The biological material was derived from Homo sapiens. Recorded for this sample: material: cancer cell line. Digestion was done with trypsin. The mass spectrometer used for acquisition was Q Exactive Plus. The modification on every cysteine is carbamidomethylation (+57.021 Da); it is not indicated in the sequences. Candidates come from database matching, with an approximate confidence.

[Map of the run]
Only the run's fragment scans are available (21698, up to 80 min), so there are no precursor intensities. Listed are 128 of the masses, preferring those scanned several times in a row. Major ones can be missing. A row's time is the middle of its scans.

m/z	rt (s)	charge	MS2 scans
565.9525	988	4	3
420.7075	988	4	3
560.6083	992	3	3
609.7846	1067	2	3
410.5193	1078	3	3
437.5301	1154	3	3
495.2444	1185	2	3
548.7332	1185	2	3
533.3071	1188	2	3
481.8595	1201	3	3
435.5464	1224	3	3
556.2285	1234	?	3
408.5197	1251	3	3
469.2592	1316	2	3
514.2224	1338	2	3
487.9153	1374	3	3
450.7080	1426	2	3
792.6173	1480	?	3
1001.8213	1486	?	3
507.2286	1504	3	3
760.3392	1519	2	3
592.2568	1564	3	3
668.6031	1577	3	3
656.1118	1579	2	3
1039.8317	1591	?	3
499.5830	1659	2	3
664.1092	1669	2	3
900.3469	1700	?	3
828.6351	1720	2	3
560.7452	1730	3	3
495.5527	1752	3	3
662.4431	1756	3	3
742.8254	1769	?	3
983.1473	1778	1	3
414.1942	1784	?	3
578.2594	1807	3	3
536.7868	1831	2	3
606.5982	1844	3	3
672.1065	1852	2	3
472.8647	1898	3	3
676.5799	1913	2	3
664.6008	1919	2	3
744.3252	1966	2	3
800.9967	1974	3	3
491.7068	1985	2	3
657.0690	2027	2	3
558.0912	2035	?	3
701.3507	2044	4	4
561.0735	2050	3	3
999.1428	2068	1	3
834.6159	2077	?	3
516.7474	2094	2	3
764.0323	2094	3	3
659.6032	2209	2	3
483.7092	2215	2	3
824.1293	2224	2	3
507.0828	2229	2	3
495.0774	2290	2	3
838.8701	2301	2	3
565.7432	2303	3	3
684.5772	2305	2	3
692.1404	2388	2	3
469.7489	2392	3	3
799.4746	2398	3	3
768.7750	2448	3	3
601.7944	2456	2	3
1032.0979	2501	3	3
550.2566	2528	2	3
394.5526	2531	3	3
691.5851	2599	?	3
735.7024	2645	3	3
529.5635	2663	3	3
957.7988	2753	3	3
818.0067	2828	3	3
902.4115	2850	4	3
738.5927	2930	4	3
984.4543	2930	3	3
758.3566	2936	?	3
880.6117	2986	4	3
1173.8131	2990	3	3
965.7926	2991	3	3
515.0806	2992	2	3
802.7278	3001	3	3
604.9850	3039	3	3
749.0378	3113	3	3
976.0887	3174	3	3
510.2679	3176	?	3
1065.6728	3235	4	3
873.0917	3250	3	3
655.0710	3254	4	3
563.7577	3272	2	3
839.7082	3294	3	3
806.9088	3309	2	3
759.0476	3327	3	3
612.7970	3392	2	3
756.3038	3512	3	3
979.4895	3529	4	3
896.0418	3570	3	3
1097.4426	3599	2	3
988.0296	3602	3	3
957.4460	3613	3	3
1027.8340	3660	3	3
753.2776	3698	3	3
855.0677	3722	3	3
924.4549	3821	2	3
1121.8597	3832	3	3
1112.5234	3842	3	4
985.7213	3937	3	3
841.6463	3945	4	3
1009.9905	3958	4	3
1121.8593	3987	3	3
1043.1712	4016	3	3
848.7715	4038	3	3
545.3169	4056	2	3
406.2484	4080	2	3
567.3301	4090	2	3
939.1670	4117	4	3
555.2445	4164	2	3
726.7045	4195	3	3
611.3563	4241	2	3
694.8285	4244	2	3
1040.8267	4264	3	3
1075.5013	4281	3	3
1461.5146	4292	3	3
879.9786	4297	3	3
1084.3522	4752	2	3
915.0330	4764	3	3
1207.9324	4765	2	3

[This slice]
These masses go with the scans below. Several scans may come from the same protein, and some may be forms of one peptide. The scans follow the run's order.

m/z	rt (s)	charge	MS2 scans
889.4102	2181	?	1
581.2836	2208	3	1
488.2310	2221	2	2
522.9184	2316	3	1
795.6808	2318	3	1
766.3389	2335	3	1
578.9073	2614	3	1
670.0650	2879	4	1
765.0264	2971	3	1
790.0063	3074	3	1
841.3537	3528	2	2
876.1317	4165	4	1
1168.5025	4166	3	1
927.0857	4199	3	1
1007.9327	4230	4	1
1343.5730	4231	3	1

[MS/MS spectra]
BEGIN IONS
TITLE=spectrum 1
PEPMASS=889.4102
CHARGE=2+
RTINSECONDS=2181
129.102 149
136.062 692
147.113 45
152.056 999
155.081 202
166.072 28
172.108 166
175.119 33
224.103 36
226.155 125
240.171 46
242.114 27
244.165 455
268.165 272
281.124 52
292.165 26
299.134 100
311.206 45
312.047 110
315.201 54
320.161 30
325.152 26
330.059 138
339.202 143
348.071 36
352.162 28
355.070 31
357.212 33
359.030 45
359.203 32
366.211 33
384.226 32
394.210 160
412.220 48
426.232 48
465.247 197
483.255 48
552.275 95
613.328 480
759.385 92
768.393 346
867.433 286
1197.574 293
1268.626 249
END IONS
Best match: GSPGLASGSVGQS[+79.9663]PNSAPK
Probability correct: 95%
From: Scavenger receptor class F member 1 (SCARF1, Q14162)
Fragment matches: 129.102 = y1-H2O | 147.113 = y1 | 155.081 = int(PG) | 224.103 = b3-H2O | 226.155 = y2-H2O | 242.114 = b3 | 244.165 = y2 | 268.165 = int(PGL) | 281.124 = b4-H2O | 299.134 = b4 | 315.201 = y3 | 339.202 = int(PGLA) | 384.226 = y4-H2O | 394.210 = b5-H2O | 412.220 = b5 | 426.232 = int(PGLAS) | 465.247 = b6-H2O | 483.255 = b6 | 552.275 = b7-H2O | 613.328 = y6 | 768.393 = y17-H3PO4(2+) | 867.433 = y9-H3PO4 | 1197.574 = y13-H3PO4 | 1268.626 = y14-H3PO4

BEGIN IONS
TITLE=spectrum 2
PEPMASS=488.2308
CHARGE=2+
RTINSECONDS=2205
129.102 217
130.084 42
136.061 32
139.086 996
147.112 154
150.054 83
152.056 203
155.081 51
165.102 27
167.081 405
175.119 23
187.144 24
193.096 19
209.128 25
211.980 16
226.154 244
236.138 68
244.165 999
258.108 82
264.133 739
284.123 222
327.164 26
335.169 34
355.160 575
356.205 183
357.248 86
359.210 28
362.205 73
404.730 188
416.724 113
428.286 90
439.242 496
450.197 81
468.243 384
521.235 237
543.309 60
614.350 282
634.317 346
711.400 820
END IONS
Best match: S[+79.9663]PPADAIPK
Probability correct: 99%
From: Regulator of chromosome condensation (RCC1, P18754)
Fragment matches: 129.102 = y1-H2O | 147.112 = y1 | 167.081 = b2-H3PO4 | 226.154 = y2-H2O | 244.165 = y2 | 258.108 = int(ADA) | 264.133 = b3-H3PO4 | 284.123 = int(PAD) | 335.169 = b4-H3PO4 | 355.160 = int(PADA) | 356.205 = y7(2+) | 357.248 = y3 | 404.730 = y8(2+) | 428.286 = y4 | 439.242 = prec-H3PO4(2+) | 450.197 = b5-H3PO4 | 468.243 = int(PADAI) | 521.235 = b6-H3PO4 | 543.309 = y5 | 614.350 = y6 | 634.317 = b7-H3PO4 | 711.400 = y7

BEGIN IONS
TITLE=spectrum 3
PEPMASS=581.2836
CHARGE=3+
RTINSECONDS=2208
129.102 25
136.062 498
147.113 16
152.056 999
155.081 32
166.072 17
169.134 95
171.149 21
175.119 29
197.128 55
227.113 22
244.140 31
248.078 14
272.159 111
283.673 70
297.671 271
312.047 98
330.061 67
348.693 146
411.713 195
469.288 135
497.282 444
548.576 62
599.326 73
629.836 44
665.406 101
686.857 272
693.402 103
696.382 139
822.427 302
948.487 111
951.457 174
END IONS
Best match: SRPGVPVEGS[+79.9663]PGRNPGV
Probability correct: 99%
From: Metal transporter CNNM3 (CNNM3, Q8NE01)
Fragment matches: 155.081 = int(PG) | 169.134 = int(VP-CO) | 197.128 = int(VP) | 227.113 = b2-NH3 | 244.140 = b2 | 272.159 = y3 | 297.671 = b6(2+) | 348.693 = y7(2+) | 411.713 = y9-H3PO4(2+) | 469.288 = a5 | 497.282 = b5 | 599.326 = y6 | 629.836 = b13-H3PO4(2+) | 665.406 = a7 | 686.857 = b14-H3PO4(2+) | 693.402 = b7 | 696.382 = y7 | 822.427 = y9-H3PO4 | 948.487 = b10-H3PO4 | 951.457 = y10-H3PO4

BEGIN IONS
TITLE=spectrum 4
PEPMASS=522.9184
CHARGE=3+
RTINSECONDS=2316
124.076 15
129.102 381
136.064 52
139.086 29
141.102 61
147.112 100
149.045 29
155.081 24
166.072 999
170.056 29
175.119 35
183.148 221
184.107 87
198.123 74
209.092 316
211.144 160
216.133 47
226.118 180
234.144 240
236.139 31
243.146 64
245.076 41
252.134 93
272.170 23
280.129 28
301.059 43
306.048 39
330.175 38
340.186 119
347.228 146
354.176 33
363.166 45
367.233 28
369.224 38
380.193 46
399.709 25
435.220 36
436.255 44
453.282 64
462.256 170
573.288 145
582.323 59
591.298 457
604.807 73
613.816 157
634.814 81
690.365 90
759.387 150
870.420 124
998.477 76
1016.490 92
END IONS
Best match: NKPLEQS[+79.9663]VEDLSK
Probability correct: 99%
From: Isoform 2 of Formin-like protein 1 (FMNL1, O95466-2) (or a close relative)
Fragment matches: 129.102 = y1-H2O | 147.112 = y1 | 216.133 = y2-H2O | 226.118 = b2-NH3 | 234.144 = y2 | 243.146 = b2 | 340.186 = int(PLE) | 347.228 = y3 | 380.193 = y7-H3PO4(2+) | 436.255 = b4-NH3 | 453.282 = b4 | 462.256 = y4 | 573.288 = y5-H2O | 582.323 = b5 | 591.298 = y5 | 613.816 = y11-H3PO4(2+) | 690.365 = y6 | 759.387 = y7-H3PO4 | 1016.490 = y9-H3PO4

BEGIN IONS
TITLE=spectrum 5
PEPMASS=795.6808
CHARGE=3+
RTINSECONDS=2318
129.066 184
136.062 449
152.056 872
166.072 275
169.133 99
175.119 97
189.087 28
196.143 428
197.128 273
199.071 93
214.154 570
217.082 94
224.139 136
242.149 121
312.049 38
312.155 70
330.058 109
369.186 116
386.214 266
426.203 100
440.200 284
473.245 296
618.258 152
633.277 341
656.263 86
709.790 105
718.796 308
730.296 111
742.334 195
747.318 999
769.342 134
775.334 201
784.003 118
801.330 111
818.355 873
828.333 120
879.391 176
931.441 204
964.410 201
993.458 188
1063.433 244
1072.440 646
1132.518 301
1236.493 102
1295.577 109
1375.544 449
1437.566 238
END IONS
Best match: QISES[+79.9663]TNHIYSNLANCSPNR
Probability correct: 45%
Other contenders: QISEST[+79.9663]NHIYSNLANCSPNR (confidence 30%); QISESTNHIY[+79.9663]SNLANCSPNR (confidence 25%)
The fragments leave the site open.
From: Mast/stem cell growth factor receptor Kit (KIT, P10721)
Fragment matches, assuming the first: 175.119 = y1 | 189.087 = int(SE-CO) | 199.071 = int(SE-H2O) | 214.154 = a2 | 217.082 = int(SE) | 224.139 = b2-H2O | 242.149 = b2 | 312.155 = b3-NH3 | 369.186 = y3-NH3 | 386.214 = y3 | 440.200 = b8-H3PO4(2+) | 473.245 = y4 | 618.258 = b10-H2O(2+) | 633.277 = y5 | 718.796 = b12-H2O(2+) | 730.296 = y6-NH3 | 742.334 = b7-H3PO4 | 747.318 = y6 | 775.334 = b13-H2O(2+) | 801.330 = y7-NH3 | 818.355 = y7 | 879.391 = b8-H3PO4 | 931.441 = y8 | 964.410 = y16(2+) | 1063.433 = y18-H2O(2+) | 1072.440 = y18(2+) | 1132.518 = y10 | 1236.493 = b10-NH3 | 1295.577 = y11 | 1437.566 = b12-NH3

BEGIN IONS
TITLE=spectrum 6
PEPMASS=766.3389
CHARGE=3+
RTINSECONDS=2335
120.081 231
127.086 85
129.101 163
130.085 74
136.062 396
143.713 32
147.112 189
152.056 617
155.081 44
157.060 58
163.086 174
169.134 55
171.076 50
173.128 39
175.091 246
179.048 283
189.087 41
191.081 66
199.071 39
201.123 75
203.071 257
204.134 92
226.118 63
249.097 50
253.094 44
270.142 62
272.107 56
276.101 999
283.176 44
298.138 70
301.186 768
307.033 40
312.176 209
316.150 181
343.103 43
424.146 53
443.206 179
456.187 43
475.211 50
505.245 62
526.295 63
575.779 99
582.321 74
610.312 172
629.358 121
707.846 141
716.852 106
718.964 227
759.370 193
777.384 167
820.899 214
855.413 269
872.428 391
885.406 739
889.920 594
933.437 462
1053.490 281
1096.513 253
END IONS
Best match: SDLSSS[+79.9663]SGSLSLSHGSSSLEHR
Probability correct: 75%
Other contenders: SDLS[+79.9663]SSSGSLSLSHGSSSLEHR (confidence 5%); SDLSS[+79.9663]SSGSLSLSHGSSSLEHR (confidence 5%)
The fragments leave the site open.
From: Rho guanine nucleotide exchange factor 10 (ARHGEF10, O15013)
Fragment matches, assuming the first: 298.138 = b3-H2O | 312.176 = y2 | 316.150 = b3 | 505.245 = y9(2+) | 777.384 = y15(2+) | 820.899 = y16(2+) | 855.413 = y17-H3PO4(2+) | 872.428 = y8 | 1096.513 = y10

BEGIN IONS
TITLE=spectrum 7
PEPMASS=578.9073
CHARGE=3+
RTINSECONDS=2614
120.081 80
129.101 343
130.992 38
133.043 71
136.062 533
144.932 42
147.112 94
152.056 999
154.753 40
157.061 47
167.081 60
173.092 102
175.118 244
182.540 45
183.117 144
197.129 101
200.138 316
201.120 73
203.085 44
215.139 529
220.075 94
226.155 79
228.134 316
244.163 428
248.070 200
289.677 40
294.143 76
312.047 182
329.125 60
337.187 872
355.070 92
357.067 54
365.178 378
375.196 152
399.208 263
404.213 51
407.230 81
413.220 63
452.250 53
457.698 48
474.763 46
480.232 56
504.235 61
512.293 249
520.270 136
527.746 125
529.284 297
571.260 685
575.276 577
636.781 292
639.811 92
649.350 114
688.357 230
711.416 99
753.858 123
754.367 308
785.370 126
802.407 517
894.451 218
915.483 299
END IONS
Best match: [-17.0265]-QLS[+79.9663]AMSCSSAHLHSR
Probability correct: 99%
From: Phosphatidylinositol-3,5-bisphosphate 3-phosphatase MTMR3 (MTMR3, Q13615)
Fragment matches: 133.043 = C(cam) immonium | 175.118 = y1 | 197.129 = a2 | 294.143 = b3-H3PO4 | 365.178 = b4-H3PO4 | 399.208 = y3 | 404.213 = y7(2+) | 512.293 = y4 | 527.746 = y9(2+) | 571.260 = y10(2+) | 636.781 = y11(2+) | 649.350 = y5 | 894.451 = y8
Probably co-isolated: ELLNLAENNK (2+, m/z 579.31): 147.112 = y1 | 375.196 = y3 | 575.276 = y5 | 688.357 = y6 | 802.407 = y7 | 915.483 = y8

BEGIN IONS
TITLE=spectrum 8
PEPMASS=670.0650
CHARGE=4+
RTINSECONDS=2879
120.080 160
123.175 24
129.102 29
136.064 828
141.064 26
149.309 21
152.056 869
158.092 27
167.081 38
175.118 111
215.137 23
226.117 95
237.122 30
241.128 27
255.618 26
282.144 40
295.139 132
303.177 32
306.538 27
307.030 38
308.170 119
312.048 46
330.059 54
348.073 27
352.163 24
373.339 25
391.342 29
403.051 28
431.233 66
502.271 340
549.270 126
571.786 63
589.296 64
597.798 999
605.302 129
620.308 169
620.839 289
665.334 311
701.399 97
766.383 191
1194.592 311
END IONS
Best match: LGHPEALSAGTGS[+79.9663]PQPPSFTYAQQR
Probability correct: 70%
Other contenders: LGHPEALS[+79.9663]AGTGSPQPPSFTYAQQR (confidence 15%); LGHPEALSAGT[+79.9663]GSPQPPSFTYAQQR (confidence 5%)
The fragments leave the site open.
From: Zyxin (ZYX, Q15942)
Fragment matches, assuming the first: 120.080 = F immonium | 158.092 = y1-NH3 | 175.118 = y1 | 226.117 = int(PQ) | 282.144 = int(PPS) | 303.177 = y2 | 308.170 = b3 | 431.233 = y3 | 502.271 = y4 | 549.270 = y9(2+) | 597.798 = y10(2+) | 605.302 = b6 | 665.334 = y5 | 766.383 = y6 | 1194.592 = y10

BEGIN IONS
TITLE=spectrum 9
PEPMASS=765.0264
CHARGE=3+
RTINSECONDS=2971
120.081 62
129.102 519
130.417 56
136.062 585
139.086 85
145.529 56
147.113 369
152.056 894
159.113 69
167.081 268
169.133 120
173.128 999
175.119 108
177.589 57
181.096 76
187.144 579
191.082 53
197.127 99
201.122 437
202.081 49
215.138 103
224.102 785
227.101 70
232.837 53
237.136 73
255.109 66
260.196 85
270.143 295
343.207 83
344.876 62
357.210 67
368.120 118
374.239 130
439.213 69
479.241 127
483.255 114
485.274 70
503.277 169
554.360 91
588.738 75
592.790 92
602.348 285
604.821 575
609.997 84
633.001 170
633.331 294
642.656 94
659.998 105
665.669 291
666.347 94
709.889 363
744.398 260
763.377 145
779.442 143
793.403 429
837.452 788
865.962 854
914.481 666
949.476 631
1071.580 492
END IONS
Best match: TVS[+79.9663]PGSVS[+79.9663]PIHGQGQVVENLK
Probability correct: 98%
From: Intersectin-2 (ITSN2, Q9NZM3)
Fragment matches: 129.102 = y1-H2O | 147.113 = y1 | 173.128 = a2 | 201.122 = b2 | 260.196 = y2 | 270.143 = b3-H3PO4 | 357.210 = y3-NH3 | 368.120 = b3 | 374.239 = y3 | 485.274 = y4-H2O | 503.277 = y4 | 602.348 = y5 | 604.821 = y11(2+) | 642.656 = y18(3+) | 709.889 = y13(2+) | 744.398 = y14-H3PO4(2+) | 837.452 = y16-H3PO4(2+) | 865.962 = y17-H3PO4(2+) | 914.481 = y18-H3PO4(2+) | 1071.580 = y10

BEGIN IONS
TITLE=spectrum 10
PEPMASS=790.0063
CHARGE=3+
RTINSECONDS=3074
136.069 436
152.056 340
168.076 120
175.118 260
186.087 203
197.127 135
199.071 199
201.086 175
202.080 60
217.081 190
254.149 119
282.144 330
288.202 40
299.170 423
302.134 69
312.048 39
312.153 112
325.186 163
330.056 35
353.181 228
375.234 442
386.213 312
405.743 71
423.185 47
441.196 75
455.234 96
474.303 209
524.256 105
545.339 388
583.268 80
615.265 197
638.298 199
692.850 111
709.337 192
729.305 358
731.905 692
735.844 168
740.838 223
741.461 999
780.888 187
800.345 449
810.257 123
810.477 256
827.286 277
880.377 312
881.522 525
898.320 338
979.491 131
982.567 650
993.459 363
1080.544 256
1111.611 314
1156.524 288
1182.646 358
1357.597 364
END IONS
Best match: [-17.0265]-QISESTNHIYSNLANCS[+79.9663]PNR
Probability correct: 99%
From: Mast/stem cell growth factor receptor Kit (KIT, P10721)
Fragment matches: 175.118 = y1 | 197.127 = a2 | 299.170 = int(NLA) | 312.153 = b3 | 386.213 = y3 | 423.185 = b4-H2O | 441.196 = b4 | 455.234 = y4-H3PO4 | 615.265 = y5-H3PO4 | 729.305 = y6-H3PO4 | 735.844 = b13(2+) | 800.345 = y7-H3PO4 | 810.257 = y6-NH3 | 827.286 = y6 | 880.377 = b8 | 898.320 = y7 | 993.459 = b9 | 1156.524 = b10 | 1357.597 = b12

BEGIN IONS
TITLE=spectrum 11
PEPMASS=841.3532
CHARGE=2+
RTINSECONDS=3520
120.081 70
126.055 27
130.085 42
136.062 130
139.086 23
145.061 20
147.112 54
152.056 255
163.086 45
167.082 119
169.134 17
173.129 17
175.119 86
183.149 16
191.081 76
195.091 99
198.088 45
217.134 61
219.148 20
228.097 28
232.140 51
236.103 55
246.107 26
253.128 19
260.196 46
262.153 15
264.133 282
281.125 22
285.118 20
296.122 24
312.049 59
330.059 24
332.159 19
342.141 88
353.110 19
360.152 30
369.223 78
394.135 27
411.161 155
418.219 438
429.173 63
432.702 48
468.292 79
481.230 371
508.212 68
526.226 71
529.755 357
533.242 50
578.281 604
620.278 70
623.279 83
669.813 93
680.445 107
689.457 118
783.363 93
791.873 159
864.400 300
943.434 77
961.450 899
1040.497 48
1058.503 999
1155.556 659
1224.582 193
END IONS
Best match: SGTNS[+79.9663]PPPPFSDWGR
Probability correct: 99%
From: F-box only protein 4 (FBXO4, Q9UKT5)
Fragment matches: 120.081 = F immonium | 145.061 = b2 | 175.119 = y1 | 228.097 = b3-H2O | 232.140 = y2 | 246.107 = b3 | 332.159 = int(PFS) | 342.141 = b4-H2O | 360.152 = b4 | 418.219 = y3 | 429.173 = b5-H3PO4 | 432.702 = y7(2+) | 481.230 = y8(2+) | 526.226 = b6-H3PO4 | 529.755 = y9(2+) | 533.242 = y4 | 578.281 = y10(2+) | 620.278 = y5 | 623.279 = b7-H3PO4 | 669.813 = y12-H3PO4(2+) | 864.400 = y7 | 943.434 = y8-H2O | 961.450 = y8 | 1040.497 = y9-H2O | 1058.503 = y9 | 1155.556 = y10 | 1224.582 = y11-H3PO4

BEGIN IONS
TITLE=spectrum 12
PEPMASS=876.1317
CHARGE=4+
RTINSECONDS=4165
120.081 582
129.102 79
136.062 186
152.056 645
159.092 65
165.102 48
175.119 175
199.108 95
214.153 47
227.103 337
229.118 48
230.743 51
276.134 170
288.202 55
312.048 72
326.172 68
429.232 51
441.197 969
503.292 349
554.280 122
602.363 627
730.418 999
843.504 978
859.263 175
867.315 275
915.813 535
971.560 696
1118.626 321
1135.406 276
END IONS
Best match: KTS[+79.9663]DDGGDS[+79.9663]PEHDTDIPEVDLFQLQVNTLR
Probability correct: 40%
Other contenders: KT[+79.9663]SDDGGDS[+79.9663]PEHDTDIPEVDLFQLQVNTLR (confidence 25%); KTSDDGGDS[+79.9663]PEHDT[+79.9663]DIPEVDLFQLQVNTLR (confidence 10%); KT[+79.9663]S[+79.9663]DDGGDSPEHDTDIPEVDLFQLQVNTLR (confidence 5%)
The fragments leave the site open.
From: Histone deacetylase complex subunit SAP30L (SAP30L, Q9HAJ7)
Fragment matches, assuming the first: 120.081 = F immonium | 175.119 = y1 | 199.108 = int(PE-CO) | 227.103 = int(PE) | 229.118 = int(DI) | 276.134 = int(FQ) | 288.202 = y2 | 326.172 = int(DIP) | 441.197 = int(PEVD) | 503.292 = y4 | 554.280 = int(PEVDL) | 602.363 = y5 | 730.418 = y6 | 843.504 = y7 | 859.263 = b15(2+) | 915.813 = b16(2+) | 971.560 = y8 | 1118.626 = y9

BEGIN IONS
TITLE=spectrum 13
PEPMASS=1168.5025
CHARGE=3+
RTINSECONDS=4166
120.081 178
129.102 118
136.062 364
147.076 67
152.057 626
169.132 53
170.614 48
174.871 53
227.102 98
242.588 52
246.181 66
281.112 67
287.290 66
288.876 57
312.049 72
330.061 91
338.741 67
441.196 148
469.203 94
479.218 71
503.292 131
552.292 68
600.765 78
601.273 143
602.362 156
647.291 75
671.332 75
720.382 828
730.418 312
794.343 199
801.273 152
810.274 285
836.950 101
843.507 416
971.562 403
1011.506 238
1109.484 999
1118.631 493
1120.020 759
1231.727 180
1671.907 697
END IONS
Best match: KTS[+79.9663]DDGGDS[+79.9663]PEHDTDIPEVDLFQLQVNTLR as its M+2 isotope
Probability correct: 35%
Other contenders: KT[+79.9663]SDDGGDS[+79.9663]PEHDTDIPEVDLFQLQVNTLR as its M+2 isotope (confidence 30%); KTSDDGGDS[+79.9663]PEHDT[+79.9663]DIPEVDLFQLQVNTLR as its M+2 isotope (confidence 10%); KT[+79.9663]S[+79.9663]DDGGDSPEHDTDIPEVDLFQLQVNTLR as its M+2 isotope (confidence 5%)
The fragments leave the site open.
From: Histone deacetylase complex subunit SAP30L (SAP30L, Q9HAJ7)
Fragment matches, assuming the first: 120.081 = F immonium | 441.196 = int(PEVD) | 503.292 = y4 | 602.362 = y5 | 730.418 = y6 | 810.274 = b15-H3PO4(2+) | 843.507 = y7 | 971.562 = y8 | 1118.631 = y9 | 1231.727 = y10 | 1671.907 = y14

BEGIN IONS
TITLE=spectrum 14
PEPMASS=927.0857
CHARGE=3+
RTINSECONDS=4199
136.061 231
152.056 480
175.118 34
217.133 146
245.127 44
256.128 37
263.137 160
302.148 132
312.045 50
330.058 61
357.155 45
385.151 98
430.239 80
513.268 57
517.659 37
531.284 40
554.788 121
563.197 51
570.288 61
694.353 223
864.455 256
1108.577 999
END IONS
Best match: S[+79.9663]VSSVAGMGMDPSTAGGVPFGLYTPASR
Probability correct: 35%
Other contenders: SVS[+79.9663]SVAGMGMDPSTAGGVPFGLYTPASR (confidence 25%); SVSS[+79.9663]VAGMGMDPSTAGGVPFGLYTPASR (confidence 25%)
The fragments leave the site open.
From: E3 ubiquitin-protein ligase ZNRF1 (ZNRF1, Q8ND25)
Fragment matches, assuming the first: 175.118 = y1 | 245.127 = y2-NH3 | 256.128 = b3-H3PO4 | 302.148 = int(PFG) | 430.239 = y4 | 513.268 = b6-H3PO4 | 531.284 = y5 | 554.788 = y10(2+) | 570.288 = b7-H3PO4 | 694.353 = y6 | 864.455 = y8 | 1108.577 = y10

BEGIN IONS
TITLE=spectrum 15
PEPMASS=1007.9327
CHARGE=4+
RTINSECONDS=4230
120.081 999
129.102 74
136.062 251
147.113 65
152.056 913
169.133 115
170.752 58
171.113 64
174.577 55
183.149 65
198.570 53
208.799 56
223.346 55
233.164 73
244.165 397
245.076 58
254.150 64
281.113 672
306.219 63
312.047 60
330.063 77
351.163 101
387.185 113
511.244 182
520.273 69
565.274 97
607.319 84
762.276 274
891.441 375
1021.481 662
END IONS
Best match: DLLASHSAEDEAEDSAMS[+79.9663]PIPVGPPS[+79.9663]PFPTSEDFTPK
Probability correct: 25%
Other contenders: DLLAS[+79.9663]HSAEDEAEDSAMSPIPVGPPS[+79.9663]PFPTSEDFTPK (confidence 10%); DLLASHS[+79.9663]AEDEAEDSAMSPIPVGPPS[+79.9663]PFPTSEDFTPK (confidence 10%); DLLASHSAEDEAEDS[+79.9663]AMSPIPVGPPS[+79.9663]PFPTSEDFTPK (confidence 5%)
The fragments leave the site open.
From: Histone-lysine N-methyltransferase PRDM16 (PRDM16, Q9HAZ2), if the peptide is right
Fragment matches, assuming the first: 120.081 = F immonium | 129.102 = y1-H2O | 147.113 = y1 | 244.165 = y2 | 245.076 = int(ED) | 254.150 = int(PVG) | 511.244 = y9(2+) | 891.441 = y17-H3PO4(2+) | 1021.481 = y9

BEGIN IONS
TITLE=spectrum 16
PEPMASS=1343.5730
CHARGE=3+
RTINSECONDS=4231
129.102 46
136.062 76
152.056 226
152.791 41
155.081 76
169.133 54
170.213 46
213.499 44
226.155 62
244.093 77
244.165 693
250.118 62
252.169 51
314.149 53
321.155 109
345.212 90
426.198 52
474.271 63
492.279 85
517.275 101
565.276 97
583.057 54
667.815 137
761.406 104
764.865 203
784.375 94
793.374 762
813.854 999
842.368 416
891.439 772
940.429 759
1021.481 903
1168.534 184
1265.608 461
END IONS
Best match: DLLASHSAEDEAEDSAMS[+79.9663]PIPVGPPS[+79.9663]PFPTSEDFTPK
Probability correct: 45%
Other contenders: DLLAS[+79.9663]HSAEDEAEDSAMSPIPVGPPS[+79.9663]PFPTSEDFTPK (confidence 20%); DLLASHS[+79.9663]AEDEAEDSAMSPIPVGPPS[+79.9663]PFPTSEDFTPK (confidence 15%); DLLASHSAEDEAEDS[+79.9663]AMSPIPVGPPS[+79.9663]PFPTSEDFTPK (confidence 10%)
The fragments leave the site open.
From: Histone-lysine N-methyltransferase PRDM16 (PRDM16, Q9HAZ2)
Fragment matches, assuming the first: 129.102 = y1-H2O | 155.081 = int(GP) | 226.155 = y2-H2O | 244.165 = y2 | 345.212 = y3 | 474.271 = y4-H2O | 492.279 = y4 | 667.815 = y12-H3PO4(2+) | 764.865 = y14-H3PO4(2+) | 793.374 = y15-H3PO4(2+) | 813.854 = y14(2+) | 842.368 = y15(2+) | 891.439 = y17-H3PO4(2+) | 940.429 = y17(2+) | 1021.481 = y9 | 1265.608 = y11

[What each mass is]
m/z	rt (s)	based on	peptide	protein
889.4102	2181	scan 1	GSPGLASGSVGQS[+79.9663]PNSAPK	SCARF1
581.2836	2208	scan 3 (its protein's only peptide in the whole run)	SRPGVPVEGS[+79.9663]PGRNPGV	CNNM3 (rests on one peptide)
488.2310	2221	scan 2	S[+79.9663]PPADAIPK	RCC1
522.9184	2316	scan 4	NKPLEQS[+79.9663]VEDLSK	FMNL1 (or a close relative)
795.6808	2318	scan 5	QISES[+79.9663]TNHIYSNLANCSPNR (site uncertain)	KIT
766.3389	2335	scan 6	SDLSSS[+79.9663]SGSLSLSHGSSSLEHR (site uncertain)	ARHGEF10
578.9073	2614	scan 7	[-17.0265]-QLS[+79.9663]AMSCSSAHLHSR	MTMR3
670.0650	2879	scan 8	LGHPEALSAGTGS[+79.9663]PQPPSFTYAQQR (site uncertain)	ZYX
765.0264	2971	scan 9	TVS[+79.9663]PGSVS[+79.9663]PIHGQGQVVENLK	ITSN2
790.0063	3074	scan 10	[-17.0265]-QISESTNHIYSNLANCS[+79.9663]PNR	KIT
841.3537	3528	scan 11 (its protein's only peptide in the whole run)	SGTNS[+79.9663]PPPPFSDWGR	FBXO4 (rests on one peptide)
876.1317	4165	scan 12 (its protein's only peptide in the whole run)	KTS[+79.9663]DDGGDS[+79.9663]PEHDTDIPEVDLFQLQVNTLR (site uncertain)	SAP30L (rests on one peptide)
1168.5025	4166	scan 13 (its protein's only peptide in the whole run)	KTS[+79.9663]DDGGDS[+79.9663]PEHDTDIPEVDLFQLQVNTLR as its M+2 isotope (site uncertain)	SAP30L (rests on one peptide)
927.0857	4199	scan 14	S[+79.9663]VSSVAGMGMDPSTAGGVPFGLYTPASR (site uncertain)	ZNRF1
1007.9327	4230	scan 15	DLLASHSAEDEAEDSAMS[+79.9663]PIPVGPPS[+79.9663]PFPTSEDFTPK (only a guess)	PRDM16, if the peptide is right
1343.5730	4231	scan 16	DLLASHSAEDEAEDSAMS[+79.9663]PIPVGPPS[+79.9663]PFPTSEDFTPK (site uncertain)	PRDM16